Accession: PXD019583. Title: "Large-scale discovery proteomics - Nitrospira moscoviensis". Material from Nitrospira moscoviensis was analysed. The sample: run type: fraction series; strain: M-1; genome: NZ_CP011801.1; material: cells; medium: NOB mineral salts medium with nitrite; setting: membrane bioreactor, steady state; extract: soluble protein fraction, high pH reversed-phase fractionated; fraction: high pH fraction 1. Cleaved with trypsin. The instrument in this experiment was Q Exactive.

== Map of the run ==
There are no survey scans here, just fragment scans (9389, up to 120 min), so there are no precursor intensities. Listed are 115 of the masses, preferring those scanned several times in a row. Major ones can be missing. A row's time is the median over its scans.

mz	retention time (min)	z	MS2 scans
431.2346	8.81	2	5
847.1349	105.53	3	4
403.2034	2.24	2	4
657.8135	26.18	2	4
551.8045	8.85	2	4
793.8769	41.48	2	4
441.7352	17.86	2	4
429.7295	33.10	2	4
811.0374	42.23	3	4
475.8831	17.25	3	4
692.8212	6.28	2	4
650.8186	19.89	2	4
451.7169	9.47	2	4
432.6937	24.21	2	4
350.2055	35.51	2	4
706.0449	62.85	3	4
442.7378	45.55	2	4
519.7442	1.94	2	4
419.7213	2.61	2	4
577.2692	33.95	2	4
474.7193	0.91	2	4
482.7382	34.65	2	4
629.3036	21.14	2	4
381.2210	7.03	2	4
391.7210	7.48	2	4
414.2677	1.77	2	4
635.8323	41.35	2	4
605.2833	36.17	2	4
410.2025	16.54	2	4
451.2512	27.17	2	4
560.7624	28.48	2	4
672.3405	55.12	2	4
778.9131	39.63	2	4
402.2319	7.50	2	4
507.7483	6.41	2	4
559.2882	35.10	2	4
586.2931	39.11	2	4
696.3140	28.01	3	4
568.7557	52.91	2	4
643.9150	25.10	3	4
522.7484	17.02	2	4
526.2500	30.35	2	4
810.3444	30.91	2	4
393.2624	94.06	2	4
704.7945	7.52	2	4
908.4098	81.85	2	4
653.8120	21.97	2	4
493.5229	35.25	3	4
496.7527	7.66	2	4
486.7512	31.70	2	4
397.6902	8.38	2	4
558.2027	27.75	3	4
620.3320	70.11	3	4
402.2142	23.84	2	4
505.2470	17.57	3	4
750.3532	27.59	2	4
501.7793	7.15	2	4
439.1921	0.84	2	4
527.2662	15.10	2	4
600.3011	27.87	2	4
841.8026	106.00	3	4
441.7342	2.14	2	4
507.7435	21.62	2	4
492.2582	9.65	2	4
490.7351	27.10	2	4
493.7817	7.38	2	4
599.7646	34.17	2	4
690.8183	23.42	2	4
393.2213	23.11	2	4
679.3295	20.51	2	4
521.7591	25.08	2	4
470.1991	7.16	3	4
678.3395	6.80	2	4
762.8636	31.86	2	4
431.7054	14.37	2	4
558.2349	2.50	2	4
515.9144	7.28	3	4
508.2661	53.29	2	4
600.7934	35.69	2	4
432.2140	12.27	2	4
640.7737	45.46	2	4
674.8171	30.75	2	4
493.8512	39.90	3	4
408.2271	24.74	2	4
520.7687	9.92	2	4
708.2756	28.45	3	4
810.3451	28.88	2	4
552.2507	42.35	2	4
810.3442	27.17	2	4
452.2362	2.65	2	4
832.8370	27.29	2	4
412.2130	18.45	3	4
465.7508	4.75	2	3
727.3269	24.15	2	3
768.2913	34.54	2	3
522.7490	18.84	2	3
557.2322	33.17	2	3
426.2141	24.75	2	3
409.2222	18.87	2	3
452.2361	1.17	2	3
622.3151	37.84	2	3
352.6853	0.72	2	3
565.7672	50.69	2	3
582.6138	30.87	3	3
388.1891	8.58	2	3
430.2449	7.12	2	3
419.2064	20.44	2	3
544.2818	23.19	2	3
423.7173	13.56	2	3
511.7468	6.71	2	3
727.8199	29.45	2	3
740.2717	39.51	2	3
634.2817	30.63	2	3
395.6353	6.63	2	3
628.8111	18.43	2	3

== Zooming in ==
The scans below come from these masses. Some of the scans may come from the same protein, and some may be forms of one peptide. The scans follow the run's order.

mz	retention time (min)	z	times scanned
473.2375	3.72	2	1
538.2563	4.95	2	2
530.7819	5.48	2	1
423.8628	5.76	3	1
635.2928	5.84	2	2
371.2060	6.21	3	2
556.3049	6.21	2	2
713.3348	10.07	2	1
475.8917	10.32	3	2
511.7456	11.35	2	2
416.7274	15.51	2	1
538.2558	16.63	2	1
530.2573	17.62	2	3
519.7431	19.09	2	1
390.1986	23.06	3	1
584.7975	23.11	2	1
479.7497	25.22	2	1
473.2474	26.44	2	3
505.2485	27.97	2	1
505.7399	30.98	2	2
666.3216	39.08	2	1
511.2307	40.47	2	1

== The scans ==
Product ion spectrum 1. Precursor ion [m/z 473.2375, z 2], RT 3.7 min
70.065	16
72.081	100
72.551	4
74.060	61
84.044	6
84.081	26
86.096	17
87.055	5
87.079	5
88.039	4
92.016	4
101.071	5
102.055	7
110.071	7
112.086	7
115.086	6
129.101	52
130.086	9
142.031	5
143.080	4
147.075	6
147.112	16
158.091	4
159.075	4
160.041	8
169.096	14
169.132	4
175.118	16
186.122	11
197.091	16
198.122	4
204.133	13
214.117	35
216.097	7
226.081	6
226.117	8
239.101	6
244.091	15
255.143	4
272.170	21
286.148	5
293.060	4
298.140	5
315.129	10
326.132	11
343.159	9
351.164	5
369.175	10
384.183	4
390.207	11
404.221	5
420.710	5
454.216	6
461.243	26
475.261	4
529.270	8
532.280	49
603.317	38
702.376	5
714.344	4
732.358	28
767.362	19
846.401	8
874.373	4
Ion assignments: {"72.081": "imm V", "84.044": "imm E-H2O", "87.055": "imm N", "101.071": "imm Q", "102.055": "imm E", "112.086": "imm R-NH3", "115.086": "internal AA-CO", "143.080": "internal AA", "147.075": "y1", "159.075": "internal AS", "186.122": "a2", "197.091": "b2-NH3", "214.117": "b2", "216.097": "internal NE-CO", "226.081": "internal NE-H2O", "244.091": "internal NE", "286.148": "y2-NH3", "315.129": "internal NEA", "326.132": "b3-NH3", "343.159": "b3", "390.207": "y3", "461.243": "y4", "532.280": "y5", "603.317": "y6", "714.344": "y7-H2O", "732.358": "y7", "846.401": "y8"}
Putative peptide: VNEAAASRQ, 99%
Source protein: Carrier domain-containing protein (NITMOv2_3387, A0A0K2GFZ8)

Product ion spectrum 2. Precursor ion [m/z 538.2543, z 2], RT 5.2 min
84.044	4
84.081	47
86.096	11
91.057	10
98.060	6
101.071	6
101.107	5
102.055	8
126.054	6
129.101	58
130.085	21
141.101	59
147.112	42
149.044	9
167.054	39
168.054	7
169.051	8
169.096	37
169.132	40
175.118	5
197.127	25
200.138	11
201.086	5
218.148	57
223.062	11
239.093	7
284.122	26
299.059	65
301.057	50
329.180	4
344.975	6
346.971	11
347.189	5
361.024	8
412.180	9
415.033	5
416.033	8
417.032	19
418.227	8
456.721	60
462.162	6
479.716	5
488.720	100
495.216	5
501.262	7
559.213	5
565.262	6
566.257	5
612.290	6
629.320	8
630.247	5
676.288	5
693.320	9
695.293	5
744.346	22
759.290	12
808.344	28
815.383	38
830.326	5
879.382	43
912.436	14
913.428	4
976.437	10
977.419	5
Ion assignments: {"84.044": "imm E-H2O", "84.081": "imm K-NH3", "101.071": "imm Q", "101.107": "imm K", "102.055": "imm E", "129.101": "y1-H2O", "130.085": "y1-NH3", "147.112": "y1", "169.132": "a2", "197.127": "b2", "200.138": "y2-H2O", "218.148": "y2", "284.122": "internal PAD", "329.180": "y3-H2O", "347.189": "y3", "412.180": "internal PADQ", "418.227": "y4", "456.721": "y9-CH4SO²⁺", "462.162": "internal ADQM(ox)", "479.716": "y9-H2O²⁺", "488.720": "y9²⁺", "501.262": "y5-CH4SO", "559.213": "internal PADQM(ox)", "565.262": "y5", "629.320": "y6-CH4SO", "630.247": "internal PADQM(ox)A", "676.288": "y6-NH3", "693.320": "y6", "744.346": "y7-CH4SO", "808.344": "y7", "815.383": "y8-CH4SO", "879.382": "y8", "912.436": "y9-CH4SO", "976.437": "y9"}
Putative peptide: VPADQM(ox)AEAK, 99%
Source protein: Putative Monoheme cytochrome c (NITMOv2_3685, A0A0K2GHH6)

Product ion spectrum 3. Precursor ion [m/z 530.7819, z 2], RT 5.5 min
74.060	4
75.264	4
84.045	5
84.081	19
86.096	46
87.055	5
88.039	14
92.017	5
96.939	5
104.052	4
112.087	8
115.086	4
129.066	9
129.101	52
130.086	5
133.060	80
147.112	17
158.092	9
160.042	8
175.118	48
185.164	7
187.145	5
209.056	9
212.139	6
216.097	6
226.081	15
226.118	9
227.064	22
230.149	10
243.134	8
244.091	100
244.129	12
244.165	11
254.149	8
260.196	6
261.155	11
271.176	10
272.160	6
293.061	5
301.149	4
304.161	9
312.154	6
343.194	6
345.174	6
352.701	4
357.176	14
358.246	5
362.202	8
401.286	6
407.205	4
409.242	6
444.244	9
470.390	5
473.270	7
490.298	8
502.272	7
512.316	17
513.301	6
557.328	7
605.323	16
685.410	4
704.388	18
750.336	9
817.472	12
Ion assignments: {"74.060": "imm T", "84.045": "imm Q-NH3", "84.081": "imm K-NH3", "86.096": "imm L/I", "87.055": "imm N", "88.039": "a1", "133.060": "y1", "212.139": "internal KT-H2O", "216.097": "a2", "226.081": "b2-H2O", "227.064": "b2-NH3", "230.149": "internal KT", "244.091": "b2", "244.129": "y2-NH3", "261.155": "y2", "343.194": "internal VDK", "345.174": "y3-NH3", "352.701": "y6²⁺", "357.176": "b3", "358.246": "internal KTK", "362.202": "y3", "409.242": "y7²⁺", "444.244": "internal VDKT", "473.270": "y8²⁺", "490.298": "y4", "605.323": "y5", "704.388": "y6", "817.472": "y7"}
Putative peptide: DQLVDKTKN, 99%
Source protein: Ketol-acid reductoisomerase (NADP(+)) (ilvC, A0A0K2G8M2)

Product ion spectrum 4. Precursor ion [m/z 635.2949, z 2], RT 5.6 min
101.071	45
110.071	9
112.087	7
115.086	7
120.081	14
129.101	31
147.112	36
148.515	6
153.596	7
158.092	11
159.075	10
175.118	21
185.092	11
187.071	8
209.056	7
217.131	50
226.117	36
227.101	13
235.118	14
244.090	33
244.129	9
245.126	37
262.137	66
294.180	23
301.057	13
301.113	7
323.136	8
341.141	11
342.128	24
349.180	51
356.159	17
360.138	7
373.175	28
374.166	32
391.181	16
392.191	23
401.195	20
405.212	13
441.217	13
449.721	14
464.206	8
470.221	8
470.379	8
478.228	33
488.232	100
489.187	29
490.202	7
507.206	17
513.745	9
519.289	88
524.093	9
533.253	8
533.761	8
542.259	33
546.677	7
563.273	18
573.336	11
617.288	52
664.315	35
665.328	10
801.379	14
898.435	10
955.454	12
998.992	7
Ion assignments: {"110.071": "imm H", "112.087": "imm R-NH3", "158.092": "y1-NH3", "159.075": "a2", "175.118": "y1", "187.071": "b2", "226.117": "internal AGP", "244.090": "b3", "245.126": "y2-NH3", "301.113": "internal DGAG", "349.180": "y3", "392.191": "y7-H2O²⁺", "401.195": "y7²⁺", "449.721": "y8²⁺", "464.206": "y4", "478.228": "y9²⁺", "513.745": "y10²⁺", "533.253": "y11-H2O²⁺", "542.259": "y11²⁺", "563.273": "y5", "664.315": "y6", "801.379": "y7", "898.435": "y8", "955.454": "y9"}
Putative peptide: ADGAGPHTVDSSR, 90%
Source protein: Heme-binding protein (NITMOv2_0998, A0A0K2G927)

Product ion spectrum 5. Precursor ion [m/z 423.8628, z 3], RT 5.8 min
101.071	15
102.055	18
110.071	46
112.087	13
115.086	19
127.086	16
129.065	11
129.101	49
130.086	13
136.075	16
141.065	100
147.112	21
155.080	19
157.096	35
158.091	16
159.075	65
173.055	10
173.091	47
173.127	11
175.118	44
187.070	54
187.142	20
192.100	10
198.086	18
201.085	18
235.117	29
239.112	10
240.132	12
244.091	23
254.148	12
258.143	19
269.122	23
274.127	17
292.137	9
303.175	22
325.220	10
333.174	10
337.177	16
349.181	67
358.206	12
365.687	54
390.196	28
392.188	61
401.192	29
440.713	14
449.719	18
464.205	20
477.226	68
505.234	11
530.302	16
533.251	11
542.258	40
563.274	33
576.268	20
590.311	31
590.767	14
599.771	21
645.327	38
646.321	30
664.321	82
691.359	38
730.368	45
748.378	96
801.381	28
Same neutral mass as scan 4, in a different charge state and at about the same time. Recurring here: scan 4's y3, y4, y5, y6, y7, y7²⁺, y8²⁺ and y11²⁺.
Ion assignments: {"110.071": "imm H", "112.087": "imm R-NH3", "158.091": "y1-NH3", "159.075": "a2", "175.118": "y1", "187.070": "b2", "244.091": "b3", "292.137": "internal GPH", "349.181": "y3", "392.188": "y7-H2O²⁺", "401.192": "y7²⁺", "440.713": "y8-H2O²⁺", "449.719": "y8²⁺", "464.205": "y4", "505.234": "y10-NH3²⁺", "533.251": "y11-H2O²⁺", "542.258": "y11²⁺", "563.274": "y5", "590.767": "y12-H2O²⁺", "599.771": "y12²⁺", "664.321": "y6", "801.381": "y7"}
Putative peptide: ADGAGPHTVDSSR, 99%
Source protein: Heme-binding protein (NITMOv2_0998, A0A0K2G927)

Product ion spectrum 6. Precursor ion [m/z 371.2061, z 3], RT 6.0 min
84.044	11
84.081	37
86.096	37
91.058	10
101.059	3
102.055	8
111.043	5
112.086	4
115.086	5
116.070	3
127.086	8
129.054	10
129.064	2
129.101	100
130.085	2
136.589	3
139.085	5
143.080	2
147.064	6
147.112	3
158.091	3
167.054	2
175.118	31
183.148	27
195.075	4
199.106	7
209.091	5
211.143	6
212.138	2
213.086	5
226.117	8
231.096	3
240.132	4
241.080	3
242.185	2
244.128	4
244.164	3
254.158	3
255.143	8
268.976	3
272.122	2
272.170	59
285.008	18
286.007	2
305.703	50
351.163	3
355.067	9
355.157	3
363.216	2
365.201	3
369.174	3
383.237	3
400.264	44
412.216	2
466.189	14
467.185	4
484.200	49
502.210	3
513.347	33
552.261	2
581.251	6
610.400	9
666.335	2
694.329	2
Ion assignments: {"84.044": "imm E-H2O", "84.081": "imm K-NH3", "86.096": "imm L/I", "102.055": "a1", "112.086": "imm R-NH3", "136.589": "y2²⁺", "158.091": "y1-NH3", "175.118": "y1", "183.148": "internal PL-CO", "211.143": "internal PL", "213.086": "internal DP", "231.096": "a2", "241.080": "b2-H2O", "242.185": "internal LK", "244.128": "internal KD", "254.158": "y2-H2O", "255.143": "y2-NH3", "272.170": "y2", "305.703": "y5²⁺", "363.216": "y6²⁺", "365.201": "precursor-H2O³⁺", "369.174": "b3-H2O", "383.237": "y3-NH3", "400.264": "y3", "484.200": "b4-H2O", "502.210": "b4", "513.347": "y4", "581.251": "b5-H2O", "610.400": "y5", "694.329": "b6-H2O"}
Putative peptide: EEKDPLKPR, 99%
Source protein: Putative Monoheme cytochrome c (NITMOv2_3685, A0A0K2GHH6)

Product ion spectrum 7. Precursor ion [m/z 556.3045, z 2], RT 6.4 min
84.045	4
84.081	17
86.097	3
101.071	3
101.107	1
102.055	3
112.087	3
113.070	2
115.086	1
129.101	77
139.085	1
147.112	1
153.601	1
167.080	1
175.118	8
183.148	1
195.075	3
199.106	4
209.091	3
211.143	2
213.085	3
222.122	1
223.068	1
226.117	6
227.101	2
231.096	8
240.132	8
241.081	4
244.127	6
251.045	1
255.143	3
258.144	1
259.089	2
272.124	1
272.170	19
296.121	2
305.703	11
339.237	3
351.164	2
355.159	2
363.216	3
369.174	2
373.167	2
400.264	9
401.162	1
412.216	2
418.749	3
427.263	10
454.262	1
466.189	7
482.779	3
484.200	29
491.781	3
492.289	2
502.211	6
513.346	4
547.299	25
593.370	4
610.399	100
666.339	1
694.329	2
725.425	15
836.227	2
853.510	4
The same neutral mass as scan 6, in a different charge state and at about the same time. The peaks in common include that scan's b4, y1, y2, y3, y4, y5, y5²⁺ and y6²⁺.
Ion assignments: {"84.045": "imm E-H2O", "84.081": "imm K-NH3", "86.097": "imm L/I", "101.107": "imm K", "102.055": "a1", "112.087": "imm R-NH3", "175.118": "y1", "183.148": "internal PL-CO", "211.143": "internal PL", "213.085": "internal DP", "231.096": "a2", "240.132": "internal EK-H2O", "241.081": "b2-H2O", "244.127": "internal KD", "255.143": "y2-NH3", "258.144": "internal EK", "259.089": "b2", "272.170": "y2", "305.703": "y5²⁺", "339.237": "internal PLK", "355.159": "internal EKD-H2O", "363.216": "y6²⁺", "369.174": "b3-H2O", "373.167": "internal EKD", "400.264": "y3", "418.749": "y7-NH3²⁺", "427.263": "y7²⁺", "454.262": "internal KDPL", "482.779": "y8-H2O²⁺", "484.200": "b4-H2O", "491.781": "y8²⁺", "502.211": "b4", "513.346": "y4", "547.299": "precursor-H2O²⁺", "593.370": "y5-NH3", "610.399": "y5", "694.329": "b6-H2O", "725.425": "y6"}
Putative peptide: EEKDPLKPR, 99%
Source protein: Putative Monoheme cytochrome c (NITMOv2_3685, A0A0K2GHH6)

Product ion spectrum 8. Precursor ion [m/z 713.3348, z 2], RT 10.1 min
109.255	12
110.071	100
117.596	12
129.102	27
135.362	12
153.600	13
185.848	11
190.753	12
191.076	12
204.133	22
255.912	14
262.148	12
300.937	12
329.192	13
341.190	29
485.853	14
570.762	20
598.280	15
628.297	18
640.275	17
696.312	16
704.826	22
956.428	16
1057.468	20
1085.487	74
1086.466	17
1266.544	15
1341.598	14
Ion assignments: {"110.071": "imm H", "129.102": "y1-H2O", "204.133": "y2", "341.190": "y3", "570.762": "y11²⁺", "598.280": "y6", "628.297": "b6", "640.275": "b13²⁺", "704.826": "precursor-NH3²⁺", "956.428": "b10", "1085.487": "b11"}
Putative peptide: GLDRADEAAGEHGK, 90%
Source protein: Uncharacterized protein (NITMOv2_3719, A0A0K2GGP5)

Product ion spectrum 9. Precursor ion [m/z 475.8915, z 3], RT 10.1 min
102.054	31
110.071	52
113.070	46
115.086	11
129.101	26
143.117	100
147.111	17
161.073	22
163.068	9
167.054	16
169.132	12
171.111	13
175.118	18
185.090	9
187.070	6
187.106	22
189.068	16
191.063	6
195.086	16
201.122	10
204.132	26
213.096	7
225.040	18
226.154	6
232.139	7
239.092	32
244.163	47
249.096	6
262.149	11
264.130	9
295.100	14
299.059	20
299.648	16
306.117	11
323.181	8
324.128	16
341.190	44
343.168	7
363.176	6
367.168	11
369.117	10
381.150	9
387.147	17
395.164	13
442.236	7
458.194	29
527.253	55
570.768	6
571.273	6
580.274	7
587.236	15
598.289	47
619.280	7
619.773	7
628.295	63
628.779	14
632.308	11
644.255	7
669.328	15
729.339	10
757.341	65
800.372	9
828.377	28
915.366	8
The same neutral mass as scan 8, at another charge and at about the same time. The peaks in common include that scan's b6, y2, y3, y6 and y11²⁺.
Ion assignments: {"102.054": "imm E", "110.071": "imm H", "129.101": "y1-H2O", "143.117": "a2", "147.111": "y1", "171.111": "b2", "187.070": "internal AD", "187.106": "y2-NH3", "195.086": "internal HG", "204.132": "y2", "264.130": "y5²⁺", "299.648": "y6²⁺", "306.117": "internal GEH-H2O", "323.181": "y3-H2O", "324.128": "internal GEH", "341.190": "y3", "343.168": "internal DRA", "381.150": "internal GEHG", "387.147": "internal ADEA", "395.164": "internal AGEH", "442.236": "b4", "458.194": "internal DRAD", "527.253": "y5", "570.768": "y11²⁺", "571.273": "y11²⁺ M+1", "580.274": "y6-H2O", "598.289": "y6", "619.280": "y12-H2O²⁺", "619.773": "y12-NH3²⁺", "628.295": "b6", "669.328": "y7", "757.341": "b7", "828.377": "b8"}
Putative peptide: GLDRADEAAGEHGK, 99%
Source protein: Uncharacterized protein (NITMOv2_3719, A0A0K2GGP5)

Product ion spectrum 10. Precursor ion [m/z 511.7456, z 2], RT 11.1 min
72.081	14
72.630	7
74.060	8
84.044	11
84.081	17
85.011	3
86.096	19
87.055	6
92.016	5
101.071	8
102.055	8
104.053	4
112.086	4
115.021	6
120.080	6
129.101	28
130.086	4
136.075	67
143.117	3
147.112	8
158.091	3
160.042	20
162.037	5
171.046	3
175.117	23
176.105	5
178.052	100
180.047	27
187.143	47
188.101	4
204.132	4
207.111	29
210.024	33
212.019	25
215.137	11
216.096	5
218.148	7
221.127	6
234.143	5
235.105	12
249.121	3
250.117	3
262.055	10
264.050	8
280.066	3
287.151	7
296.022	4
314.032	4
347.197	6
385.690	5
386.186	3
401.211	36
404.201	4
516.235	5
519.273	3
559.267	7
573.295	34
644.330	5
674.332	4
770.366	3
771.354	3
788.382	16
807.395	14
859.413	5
Ion assignments: {"74.060": "imm T", "84.044": "imm E-H2O", "87.055": "imm N", "102.055": "imm E", "112.086": "imm R-NH3", "136.075": "imm Y", "158.091": "y1-NH3", "175.117": "y1", "207.111": "a2", "235.105": "b2", "287.151": "y5²⁺", "347.197": "y3", "385.690": "y7-H2O²⁺", "386.186": "y7-NH3²⁺", "573.295": "y5", "770.366": "y7-H2O", "771.354": "y7-NH3", "788.382": "y7", "859.413": "y8"}
Putative peptide: YANTPETAR, 99%
Source protein: Tetracenomycin polyketide synthesis 8-O-methyl transferase TcmO (tcmO, A0A0K2GC41)

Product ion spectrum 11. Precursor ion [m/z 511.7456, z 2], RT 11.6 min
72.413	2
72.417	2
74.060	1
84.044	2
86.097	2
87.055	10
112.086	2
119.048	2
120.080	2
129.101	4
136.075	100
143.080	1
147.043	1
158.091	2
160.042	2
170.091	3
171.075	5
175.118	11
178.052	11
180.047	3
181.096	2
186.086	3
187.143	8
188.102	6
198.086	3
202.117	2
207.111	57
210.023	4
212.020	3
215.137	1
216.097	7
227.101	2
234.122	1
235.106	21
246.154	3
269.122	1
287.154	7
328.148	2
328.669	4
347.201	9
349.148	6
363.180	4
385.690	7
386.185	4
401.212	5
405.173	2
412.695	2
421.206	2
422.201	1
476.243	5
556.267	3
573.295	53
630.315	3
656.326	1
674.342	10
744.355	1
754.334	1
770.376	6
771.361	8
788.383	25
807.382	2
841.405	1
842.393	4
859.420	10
Same precursor as scan 10 and at about the same time. Shared peaks include scan 10's b2, y1, y3, y5, y5²⁺, y7 and y8.
Ion assignments: {"74.060": "imm T", "84.044": "imm E-H2O", "87.055": "imm N", "112.086": "imm R-NH3", "136.075": "imm Y", "158.091": "y1-NH3", "175.118": "y1", "186.086": "internal AN", "188.102": "internal NT-CO", "198.086": "internal NT-H2O", "207.111": "a2", "216.097": "internal NT", "227.101": "internal PE", "235.106": "b2", "246.154": "y2", "287.154": "y5²⁺", "328.148": "internal TPE", "328.669": "y6-H2O²⁺", "347.201": "y3", "349.148": "b3", "385.690": "y7-H2O²⁺", "386.185": "y7-NH3²⁺", "421.206": "y8-H2O²⁺", "476.243": "y4", "556.267": "y5-NH3", "573.295": "y5", "656.326": "y6-H2O", "674.342": "y6", "770.376": "y7-H2O", "771.361": "y7-NH3", "788.383": "y7", "841.405": "y8-H2O", "842.393": "y8-NH3", "859.420": "y8"}
Putative peptide: YANTPETAR, 99%
Source protein: Tetracenomycin polyketide synthesis 8-O-methyl transferase TcmO (tcmO, A0A0K2GC41)

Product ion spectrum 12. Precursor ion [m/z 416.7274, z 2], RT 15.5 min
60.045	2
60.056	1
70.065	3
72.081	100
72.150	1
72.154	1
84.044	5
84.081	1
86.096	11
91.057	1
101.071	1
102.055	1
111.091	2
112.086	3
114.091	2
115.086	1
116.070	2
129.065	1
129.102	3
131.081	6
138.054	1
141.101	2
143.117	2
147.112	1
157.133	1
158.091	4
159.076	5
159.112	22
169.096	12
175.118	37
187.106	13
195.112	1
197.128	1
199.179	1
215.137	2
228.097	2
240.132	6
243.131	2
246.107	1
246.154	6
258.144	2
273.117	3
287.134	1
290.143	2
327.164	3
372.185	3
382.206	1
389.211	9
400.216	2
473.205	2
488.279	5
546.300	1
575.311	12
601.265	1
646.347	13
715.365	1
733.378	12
Ion assignments: {"60.045": "imm S", "72.081": "imm V", "112.086": "imm R-NH3", "131.081": "internal SA-CO", "158.091": "y1-NH3", "159.076": "internal SA", "159.112": "a2", "169.096": "b2-H2O", "175.118": "y1", "187.106": "b2", "228.097": "internal SAS-H2O", "240.132": "b3-H2O", "246.107": "internal SAS", "258.144": "b3", "273.117": "y2-NH3", "290.143": "y2", "327.164": "b4-H2O", "372.185": "y3-NH3", "389.211": "y3", "488.279": "y4", "575.311": "y5", "646.347": "y6", "715.365": "y7-H2O", "733.378": "y7"}
Putative peptide: VSASVVDR, 99%
Source protein: Heme-binding protein (NITMOv2_0998, A0A0K2G927)

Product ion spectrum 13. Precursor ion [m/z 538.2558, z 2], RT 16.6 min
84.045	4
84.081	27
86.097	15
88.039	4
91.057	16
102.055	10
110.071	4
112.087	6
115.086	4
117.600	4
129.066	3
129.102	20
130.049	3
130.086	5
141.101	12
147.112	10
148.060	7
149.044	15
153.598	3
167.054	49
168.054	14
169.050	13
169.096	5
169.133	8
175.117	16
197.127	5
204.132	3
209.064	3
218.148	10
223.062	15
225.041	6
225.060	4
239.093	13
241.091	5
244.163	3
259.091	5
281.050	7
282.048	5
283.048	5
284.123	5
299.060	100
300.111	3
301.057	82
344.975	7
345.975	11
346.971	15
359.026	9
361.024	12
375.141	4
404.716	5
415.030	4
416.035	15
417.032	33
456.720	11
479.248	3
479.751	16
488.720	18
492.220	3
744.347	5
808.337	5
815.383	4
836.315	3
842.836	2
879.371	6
The same precursor as scan 2, but 11 min later. The peaks in common include that scan's b2, y1, y2, y7 and y9²⁺.
Ion assignments: {"84.045": "imm E-H2O", "84.081": "imm K-NH3", "88.039": "imm D", "102.055": "imm E", "129.102": "y1-H2O", "130.086": "y1-NH3", "147.112": "y1", "169.133": "a2", "197.127": "b2", "218.148": "y2", "456.720": "y9-CH4SO²⁺", "488.720": "y9²⁺", "744.347": "y7-CH4SO", "808.337": "y7", "815.383": "y8-CH4SO"}
Putative peptide: VPADQM(ox)AEAK, 90%
Source protein: Putative Monoheme cytochrome c (NITMOv2_3685, A0A0K2GHH6)

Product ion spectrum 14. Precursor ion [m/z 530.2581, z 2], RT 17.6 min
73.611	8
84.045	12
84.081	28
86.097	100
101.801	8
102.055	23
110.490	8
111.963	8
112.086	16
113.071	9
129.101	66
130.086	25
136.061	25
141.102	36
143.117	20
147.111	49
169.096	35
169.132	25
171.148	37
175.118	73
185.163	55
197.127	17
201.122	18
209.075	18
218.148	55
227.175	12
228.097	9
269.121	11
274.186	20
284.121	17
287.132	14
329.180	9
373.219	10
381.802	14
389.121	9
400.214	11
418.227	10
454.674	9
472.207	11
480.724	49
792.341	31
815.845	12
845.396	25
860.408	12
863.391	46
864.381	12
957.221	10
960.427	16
Relative to scan 2, the neutral mass is about 15.99 Da lighter. Shared peaks include that scan's b2, y1, y2 and y4. Moved by the same mass, divided by the ion's charge: that scan's y7 to 792.341, y8 to 863.391, y9 to 960.427, y9²⁺ to 480.724.
Ion assignments: {"84.045": "imm E-H2O", "84.081": "imm K-NH3", "102.055": "imm E", "129.101": "y1-H2O", "130.086": "y1-NH3", "147.111": "y1", "169.132": "a2", "197.127": "b2", "201.122": "y2-NH3", "218.148": "y2", "284.121": "internal PAD", "329.180": "y3-H2O", "400.214": "y4-H2O", "418.227": "y4", "472.207": "y9-NH3²⁺", "480.724": "y9²⁺", "792.341": "y7", "863.391": "y8", "960.427": "y9"}
Putative peptide: VPADQMAEAK, 99%
Source protein: Putative Monoheme cytochrome c (NITMOv2_3685, A0A0K2GHH6)

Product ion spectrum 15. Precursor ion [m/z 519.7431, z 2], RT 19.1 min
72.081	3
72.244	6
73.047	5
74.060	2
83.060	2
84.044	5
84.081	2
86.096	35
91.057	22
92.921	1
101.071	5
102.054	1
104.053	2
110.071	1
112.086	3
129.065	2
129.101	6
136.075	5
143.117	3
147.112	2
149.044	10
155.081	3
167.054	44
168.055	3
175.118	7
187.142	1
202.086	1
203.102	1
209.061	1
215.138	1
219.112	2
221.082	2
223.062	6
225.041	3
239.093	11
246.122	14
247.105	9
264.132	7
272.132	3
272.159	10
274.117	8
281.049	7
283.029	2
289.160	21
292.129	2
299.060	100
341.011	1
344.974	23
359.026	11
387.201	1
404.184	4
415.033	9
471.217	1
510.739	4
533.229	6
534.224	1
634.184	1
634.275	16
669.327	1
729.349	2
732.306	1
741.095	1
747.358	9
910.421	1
Ion assignments: {"74.060": "imm T", "84.044": "imm E-H2O", "86.096": "imm L/I", "101.071": "a1", "102.054": "imm E", "112.086": "imm R-NH3", "136.075": "imm Y", "175.118": "y1", "264.132": "a2", "272.132": "y2-NH3", "274.117": "b2-H2O", "289.160": "y2", "292.129": "b2", "387.201": "b3-H2O", "404.184": "y3", "510.739": "precursor-H2O²⁺", "533.229": "y4", "634.275": "y5", "729.349": "y6-H2O", "747.358": "y6", "910.421": "y7"}
Putative peptide: QYLTEDNR, 99%
Source protein: Putative Zn-dependent peptidase, M16 family (NITMOv2_4176, A0A0K2GHZ8)

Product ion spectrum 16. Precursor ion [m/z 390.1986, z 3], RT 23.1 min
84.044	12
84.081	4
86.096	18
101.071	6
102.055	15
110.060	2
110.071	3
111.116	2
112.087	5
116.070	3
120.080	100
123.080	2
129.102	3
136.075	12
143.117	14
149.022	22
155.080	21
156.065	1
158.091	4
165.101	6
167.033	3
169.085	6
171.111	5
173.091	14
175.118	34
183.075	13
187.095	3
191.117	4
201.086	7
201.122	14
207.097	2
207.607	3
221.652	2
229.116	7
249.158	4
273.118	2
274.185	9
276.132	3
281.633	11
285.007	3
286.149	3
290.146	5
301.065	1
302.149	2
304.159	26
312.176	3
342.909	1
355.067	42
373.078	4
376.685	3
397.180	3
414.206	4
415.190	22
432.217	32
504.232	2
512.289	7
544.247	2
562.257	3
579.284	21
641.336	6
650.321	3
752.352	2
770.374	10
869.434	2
Ion assignments: {"84.044": "imm E-H2O", "86.096": "imm L/I", "102.055": "imm E", "110.071": "imm H", "112.087": "imm R-NH3", "158.091": "y1-NH3", "175.118": "y1", "201.122": "a2", "229.116": "b2", "312.176": "y2", "376.685": "y6-H2O²⁺", "512.289": "y4", "641.336": "y5", "770.374": "y6", "869.434": "y7"}
Putative peptide: VEAVEESLHR, 90%
Source protein: Putative Zn-dependent peptidase, M16 family (NITMOv2_4176, A0A0K2GHZ8)

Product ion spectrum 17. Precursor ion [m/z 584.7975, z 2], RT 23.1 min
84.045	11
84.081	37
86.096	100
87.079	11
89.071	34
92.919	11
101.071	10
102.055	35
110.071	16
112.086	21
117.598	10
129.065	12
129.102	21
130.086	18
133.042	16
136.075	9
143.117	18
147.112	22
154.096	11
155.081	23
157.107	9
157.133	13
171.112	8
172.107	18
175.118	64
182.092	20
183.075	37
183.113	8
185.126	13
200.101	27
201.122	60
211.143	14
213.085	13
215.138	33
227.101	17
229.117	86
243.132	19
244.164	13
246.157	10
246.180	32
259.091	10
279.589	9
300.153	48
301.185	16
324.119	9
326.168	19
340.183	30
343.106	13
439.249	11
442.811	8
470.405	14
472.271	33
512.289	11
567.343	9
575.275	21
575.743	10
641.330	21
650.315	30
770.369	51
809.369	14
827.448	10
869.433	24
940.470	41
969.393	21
Same neutral mass as scan 16, in a different charge state and at about the same time. Shared peaks include that scan's b2, y1, y4, y5, y6 and y7.
Ion assignments: {"84.045": "imm E-H2O", "86.096": "imm L/I", "102.055": "imm E", "110.071": "imm H", "112.086": "imm R-NH3", "157.107": "y1-H2O", "175.118": "y1", "201.122": "a2", "229.117": "b2", "300.153": "b3", "512.289": "y4", "641.330": "y5", "770.369": "y6", "869.433": "y7", "940.470": "y8"}
Putative peptide: VEAVEESLHR, 99%
Source protein: Putative Zn-dependent peptidase, M16 family (NITMOv2_4176, A0A0K2GHZ8)

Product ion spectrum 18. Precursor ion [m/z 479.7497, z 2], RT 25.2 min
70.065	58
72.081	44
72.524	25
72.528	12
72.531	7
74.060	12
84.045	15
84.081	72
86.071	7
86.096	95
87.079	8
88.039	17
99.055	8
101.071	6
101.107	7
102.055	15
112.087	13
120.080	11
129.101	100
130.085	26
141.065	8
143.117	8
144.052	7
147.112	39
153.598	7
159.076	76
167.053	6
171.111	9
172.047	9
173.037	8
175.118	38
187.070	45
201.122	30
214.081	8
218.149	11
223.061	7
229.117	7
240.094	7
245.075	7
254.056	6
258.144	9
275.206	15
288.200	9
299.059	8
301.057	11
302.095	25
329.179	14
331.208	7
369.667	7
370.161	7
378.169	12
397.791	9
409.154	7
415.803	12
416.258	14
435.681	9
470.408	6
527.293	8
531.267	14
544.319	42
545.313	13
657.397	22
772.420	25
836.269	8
Ion assignments: {"84.045": "imm Q-NH3", "86.096": "imm L/I", "88.039": "a1", "101.071": "imm Q", "112.087": "imm R-NH3", "159.076": "a2", "175.118": "y1", "187.070": "b2", "288.200": "y2", "302.095": "b3", "416.258": "y3", "527.293": "y4-NH3", "544.319": "y4", "657.397": "y5", "772.420": "y6"}
Putative peptide: DADIQQIR, 99%
Source protein: Ketol-acid reductoisomerase (NADP(+)) (ilvC, A0A0K2G8M2)

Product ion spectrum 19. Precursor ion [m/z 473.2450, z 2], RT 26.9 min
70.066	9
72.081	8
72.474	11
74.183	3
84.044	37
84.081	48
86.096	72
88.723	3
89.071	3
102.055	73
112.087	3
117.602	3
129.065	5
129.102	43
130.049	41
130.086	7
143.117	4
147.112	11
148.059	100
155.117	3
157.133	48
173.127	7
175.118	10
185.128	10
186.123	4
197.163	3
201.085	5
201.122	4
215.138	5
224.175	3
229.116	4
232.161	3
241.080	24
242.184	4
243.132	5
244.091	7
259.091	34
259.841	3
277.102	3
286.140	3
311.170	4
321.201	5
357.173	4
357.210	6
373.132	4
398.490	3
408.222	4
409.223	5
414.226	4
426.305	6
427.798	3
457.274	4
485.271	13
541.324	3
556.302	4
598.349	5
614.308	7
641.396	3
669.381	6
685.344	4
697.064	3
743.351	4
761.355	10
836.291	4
Ion assignments: {"84.044": "imm E-H2O", "84.081": "imm K-NH3", "86.096": "imm L/I", "102.055": "imm E", "129.065": "internal GA", "130.049": "y1-H2O", "148.059": "y1", "157.133": "a2", "185.128": "b2", "201.085": "internal AE", "201.122": "internal LD-CO", "229.116": "internal LD", "242.184": "internal LK", "244.091": "internal DGA", "259.091": "y2-H2O", "277.102": "y2", "357.173": "internal LDGA", "357.210": "internal KLD", "373.132": "internal DGAE", "426.305": "b4", "541.324": "b5", "598.349": "b6", "641.396": "a7", "669.381": "b7", "743.351": "y7-H2O", "761.355": "y7"}
Putative peptide: ALKLDGAEE, 99%
Source protein: Putative aminotransferase, PLP-dependent (yfdZ, A0A0K2GIQ6)

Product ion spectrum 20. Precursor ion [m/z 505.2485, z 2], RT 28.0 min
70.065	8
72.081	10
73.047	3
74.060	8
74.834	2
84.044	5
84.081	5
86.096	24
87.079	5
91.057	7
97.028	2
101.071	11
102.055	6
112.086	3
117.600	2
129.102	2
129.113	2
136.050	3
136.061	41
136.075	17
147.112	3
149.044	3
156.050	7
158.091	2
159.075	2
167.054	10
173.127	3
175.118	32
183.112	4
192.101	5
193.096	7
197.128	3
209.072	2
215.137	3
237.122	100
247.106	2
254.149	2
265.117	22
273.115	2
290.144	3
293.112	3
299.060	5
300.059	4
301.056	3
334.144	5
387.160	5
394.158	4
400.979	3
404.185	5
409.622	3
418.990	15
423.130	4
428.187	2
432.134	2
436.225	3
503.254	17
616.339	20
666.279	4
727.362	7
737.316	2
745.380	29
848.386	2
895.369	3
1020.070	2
Ion assignments: {"72.081": "imm V", "74.060": "a1", "84.044": "imm E-H2O", "86.096": "imm L/I", "102.055": "imm E", "112.086": "imm R-NH3", "129.113": "imm R", "136.075": "imm Y", "158.091": "y1-NH3", "175.118": "y1", "237.122": "a2", "247.106": "b2-H2O", "265.117": "b2", "273.115": "y2-NH3", "290.144": "y2", "293.112": "internal YE", "387.160": "y3-NH3", "394.158": "b3", "404.185": "y3", "503.254": "y4", "616.339": "y5", "727.362": "y6-H2O", "745.380": "y6"}
Putative peptide: TYEIVNDR, 99%
Source protein: Putative VacJ-like lipoprotein (NITMOv2_4549, A0A0K2GJ00)

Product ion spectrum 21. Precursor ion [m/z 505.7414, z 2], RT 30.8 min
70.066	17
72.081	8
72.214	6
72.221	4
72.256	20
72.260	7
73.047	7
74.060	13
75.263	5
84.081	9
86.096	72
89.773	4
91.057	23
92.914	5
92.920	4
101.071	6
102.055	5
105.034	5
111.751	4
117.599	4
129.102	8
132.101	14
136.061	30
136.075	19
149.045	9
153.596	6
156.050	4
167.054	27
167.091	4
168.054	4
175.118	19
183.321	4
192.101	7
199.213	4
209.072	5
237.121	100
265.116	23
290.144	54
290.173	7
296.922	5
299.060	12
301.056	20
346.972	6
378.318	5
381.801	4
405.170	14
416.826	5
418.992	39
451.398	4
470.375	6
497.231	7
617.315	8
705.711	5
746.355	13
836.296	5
Relative to scan 20, the neutral mass is about 0.99 Da heavier. The peaks in common include that scan's b2, y1 and y2. Shifted by that mass: that scan's y3 to 405.170, y5 to 617.315, y6 to 746.355.
Ion assignments: {"72.081": "imm V", "74.060": "a1", "86.096": "imm L/I", "102.055": "imm E", "136.075": "imm Y", "175.118": "y1", "237.121": "a2", "265.116": "b2", "290.144": "y2", "405.170": "y3", "497.231": "precursor-NH3²⁺", "617.315": "y5", "746.355": "y6"}
Putative peptide: TYEIVN(deam)DR, 98%
Source protein: Putative VacJ-like lipoprotein (NITMOv2_4549, A0A0K2GJ00)

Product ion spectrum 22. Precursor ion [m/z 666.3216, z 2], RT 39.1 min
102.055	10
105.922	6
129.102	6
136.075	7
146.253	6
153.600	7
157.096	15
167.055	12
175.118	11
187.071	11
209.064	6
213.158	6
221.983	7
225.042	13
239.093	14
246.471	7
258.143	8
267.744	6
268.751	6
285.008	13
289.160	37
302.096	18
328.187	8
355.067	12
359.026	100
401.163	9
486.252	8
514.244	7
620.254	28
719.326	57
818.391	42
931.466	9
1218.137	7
Ion assignments: {"102.055": "imm E", "129.102": "a2", "157.096": "b2", "175.118": "y1", "187.071": "internal GE", "213.158": "internal LV", "258.143": "a3", "289.160": "y2", "302.096": "internal GED", "401.163": "b4", "486.252": "a5", "514.244": "b5", "620.254": "y5", "719.326": "y6", "818.391": "y7", "931.466": "y8"}
Putative peptide: VGEDLVVSEDNR, 99%
Source protein: YncE family protein (NITMOv2_1877, A0A0K2GCH2)

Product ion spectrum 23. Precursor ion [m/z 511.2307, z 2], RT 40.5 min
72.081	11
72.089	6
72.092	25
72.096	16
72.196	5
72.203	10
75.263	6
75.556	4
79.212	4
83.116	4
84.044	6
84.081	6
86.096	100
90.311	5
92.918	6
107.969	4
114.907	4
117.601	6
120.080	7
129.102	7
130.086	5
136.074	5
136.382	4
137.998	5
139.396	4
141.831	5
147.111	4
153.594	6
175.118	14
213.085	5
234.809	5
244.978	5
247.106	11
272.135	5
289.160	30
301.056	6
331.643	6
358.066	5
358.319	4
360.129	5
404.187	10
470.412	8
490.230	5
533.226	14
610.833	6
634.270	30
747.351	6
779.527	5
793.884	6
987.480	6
Relative to scan 15, the neutral mass is about 17.02 Da lighter. Recurring here: that scan's y1, y2, y3, y4, y5 and y6.
Ion assignments: {"84.044": "a1", "86.096": "imm L/I", "136.074": "imm Y", "175.118": "y1", "247.106": "a2", "272.135": "y2-NH3", "289.160": "y2", "404.187": "y3", "533.226": "y4", "634.270": "y5", "747.351": "y6"}
Putative peptide: (pyro)-QYLTEDNR, 99%
Source protein: Putative Zn-dependent peptidase, M16 family (NITMOv2_4176, A0A0K2GHZ8)

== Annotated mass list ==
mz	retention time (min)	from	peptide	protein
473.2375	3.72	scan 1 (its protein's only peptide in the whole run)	VNEAAASRQ	Carrier domain-containing protein (A0A0K2GFZ8) (rests on one peptide)
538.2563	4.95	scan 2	VPADQM(ox)AEAK	Putative Monoheme cytochrome c (A0A0K2GHH6)
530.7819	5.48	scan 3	DQLVDKTKN	ilvC
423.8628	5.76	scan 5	ADGAGPHTVDSSR	Heme-binding protein (A0A0K2G927)
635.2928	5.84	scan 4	ADGAGPHTVDSSR	Heme-binding protein (A0A0K2G927)
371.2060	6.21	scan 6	EEKDPLKPR	Putative Monoheme cytochrome c (A0A0K2GHH6)
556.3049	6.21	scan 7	EEKDPLKPR	Putative Monoheme cytochrome c (A0A0K2GHH6)
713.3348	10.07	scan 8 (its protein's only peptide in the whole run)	GLDRADEAAGEHGK	Uncharacterized protein (A0A0K2GGP5) (rests on one peptide)
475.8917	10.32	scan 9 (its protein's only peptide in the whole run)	GLDRADEAAGEHGK	Uncharacterized protein (A0A0K2GGP5) (rests on one peptide)
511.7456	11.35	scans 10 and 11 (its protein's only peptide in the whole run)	YANTPETAR	tcmO (rests on one peptide)
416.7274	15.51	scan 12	VSASVVDR	Heme-binding protein (A0A0K2G927)
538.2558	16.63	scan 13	VPADQM(ox)AEAK	Putative Monoheme cytochrome c (A0A0K2GHH6)
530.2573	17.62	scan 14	VPADQMAEAK	Putative Monoheme cytochrome c (A0A0K2GHH6)
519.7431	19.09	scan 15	QYLTEDNR	Putative Zn-dependent peptidase, M16 family (A0A0K2GHZ8)
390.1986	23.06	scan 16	VEAVEESLHR	Putative Zn-dependent peptidase, M16 family (A0A0K2GHZ8)
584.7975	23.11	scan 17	VEAVEESLHR	Putative Zn-dependent peptidase, M16 family (A0A0K2GHZ8)
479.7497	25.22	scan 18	DADIQQIR	ilvC
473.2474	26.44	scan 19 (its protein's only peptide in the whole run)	ALKLDGAEE	yfdZ (rests on one peptide)
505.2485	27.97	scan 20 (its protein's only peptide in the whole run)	TYEIVNDR	Putative VacJ-like lipoprotein (A0A0K2GJ00) (rests on one peptide)
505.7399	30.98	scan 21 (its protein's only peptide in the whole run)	TYEIVN(deam)DR	Putative VacJ-like lipoprotein (A0A0K2GJ00) (rests on one peptide)
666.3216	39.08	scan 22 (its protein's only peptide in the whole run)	VGEDLVVSEDNR	YncE family protein (A0A0K2GCH2) (rests on one peptide)
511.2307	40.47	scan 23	(pyro)-QYLTEDNR	Putative Zn-dependent peptidase, M16 family (A0A0K2GHZ8)

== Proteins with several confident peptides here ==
- Scans 2, 6, 7, 13 and 14: 2 peptides of Putative Monoheme cytochrome c (NITMOv2_3685, A0A0K2GHH6). These scans cover residues 25-43 of its 149 residues.
- Scans 3 and 18: 2 peptides of Ketol-acid reductoisomerase (NADP(+)) (ilvC, A0A0K2G8M2). These scans cover residues 8-15 and 329-337 of its 337 residues.
- Scans 4, 5 and 12: 2 peptides of Heme-binding protein (NITMOv2_0998, A0A0K2G927). These scans cover residues 66-73 and 83-95 of its 182 residues.
- Scans 15, 16, 17 and 23: 2 peptides of Putative Zn-dependent peptidase, M16 family (NITMOv2_4176, A0A0K2GHZ8). These scans cover residues 344-353 and 427-434 of its 459 residues.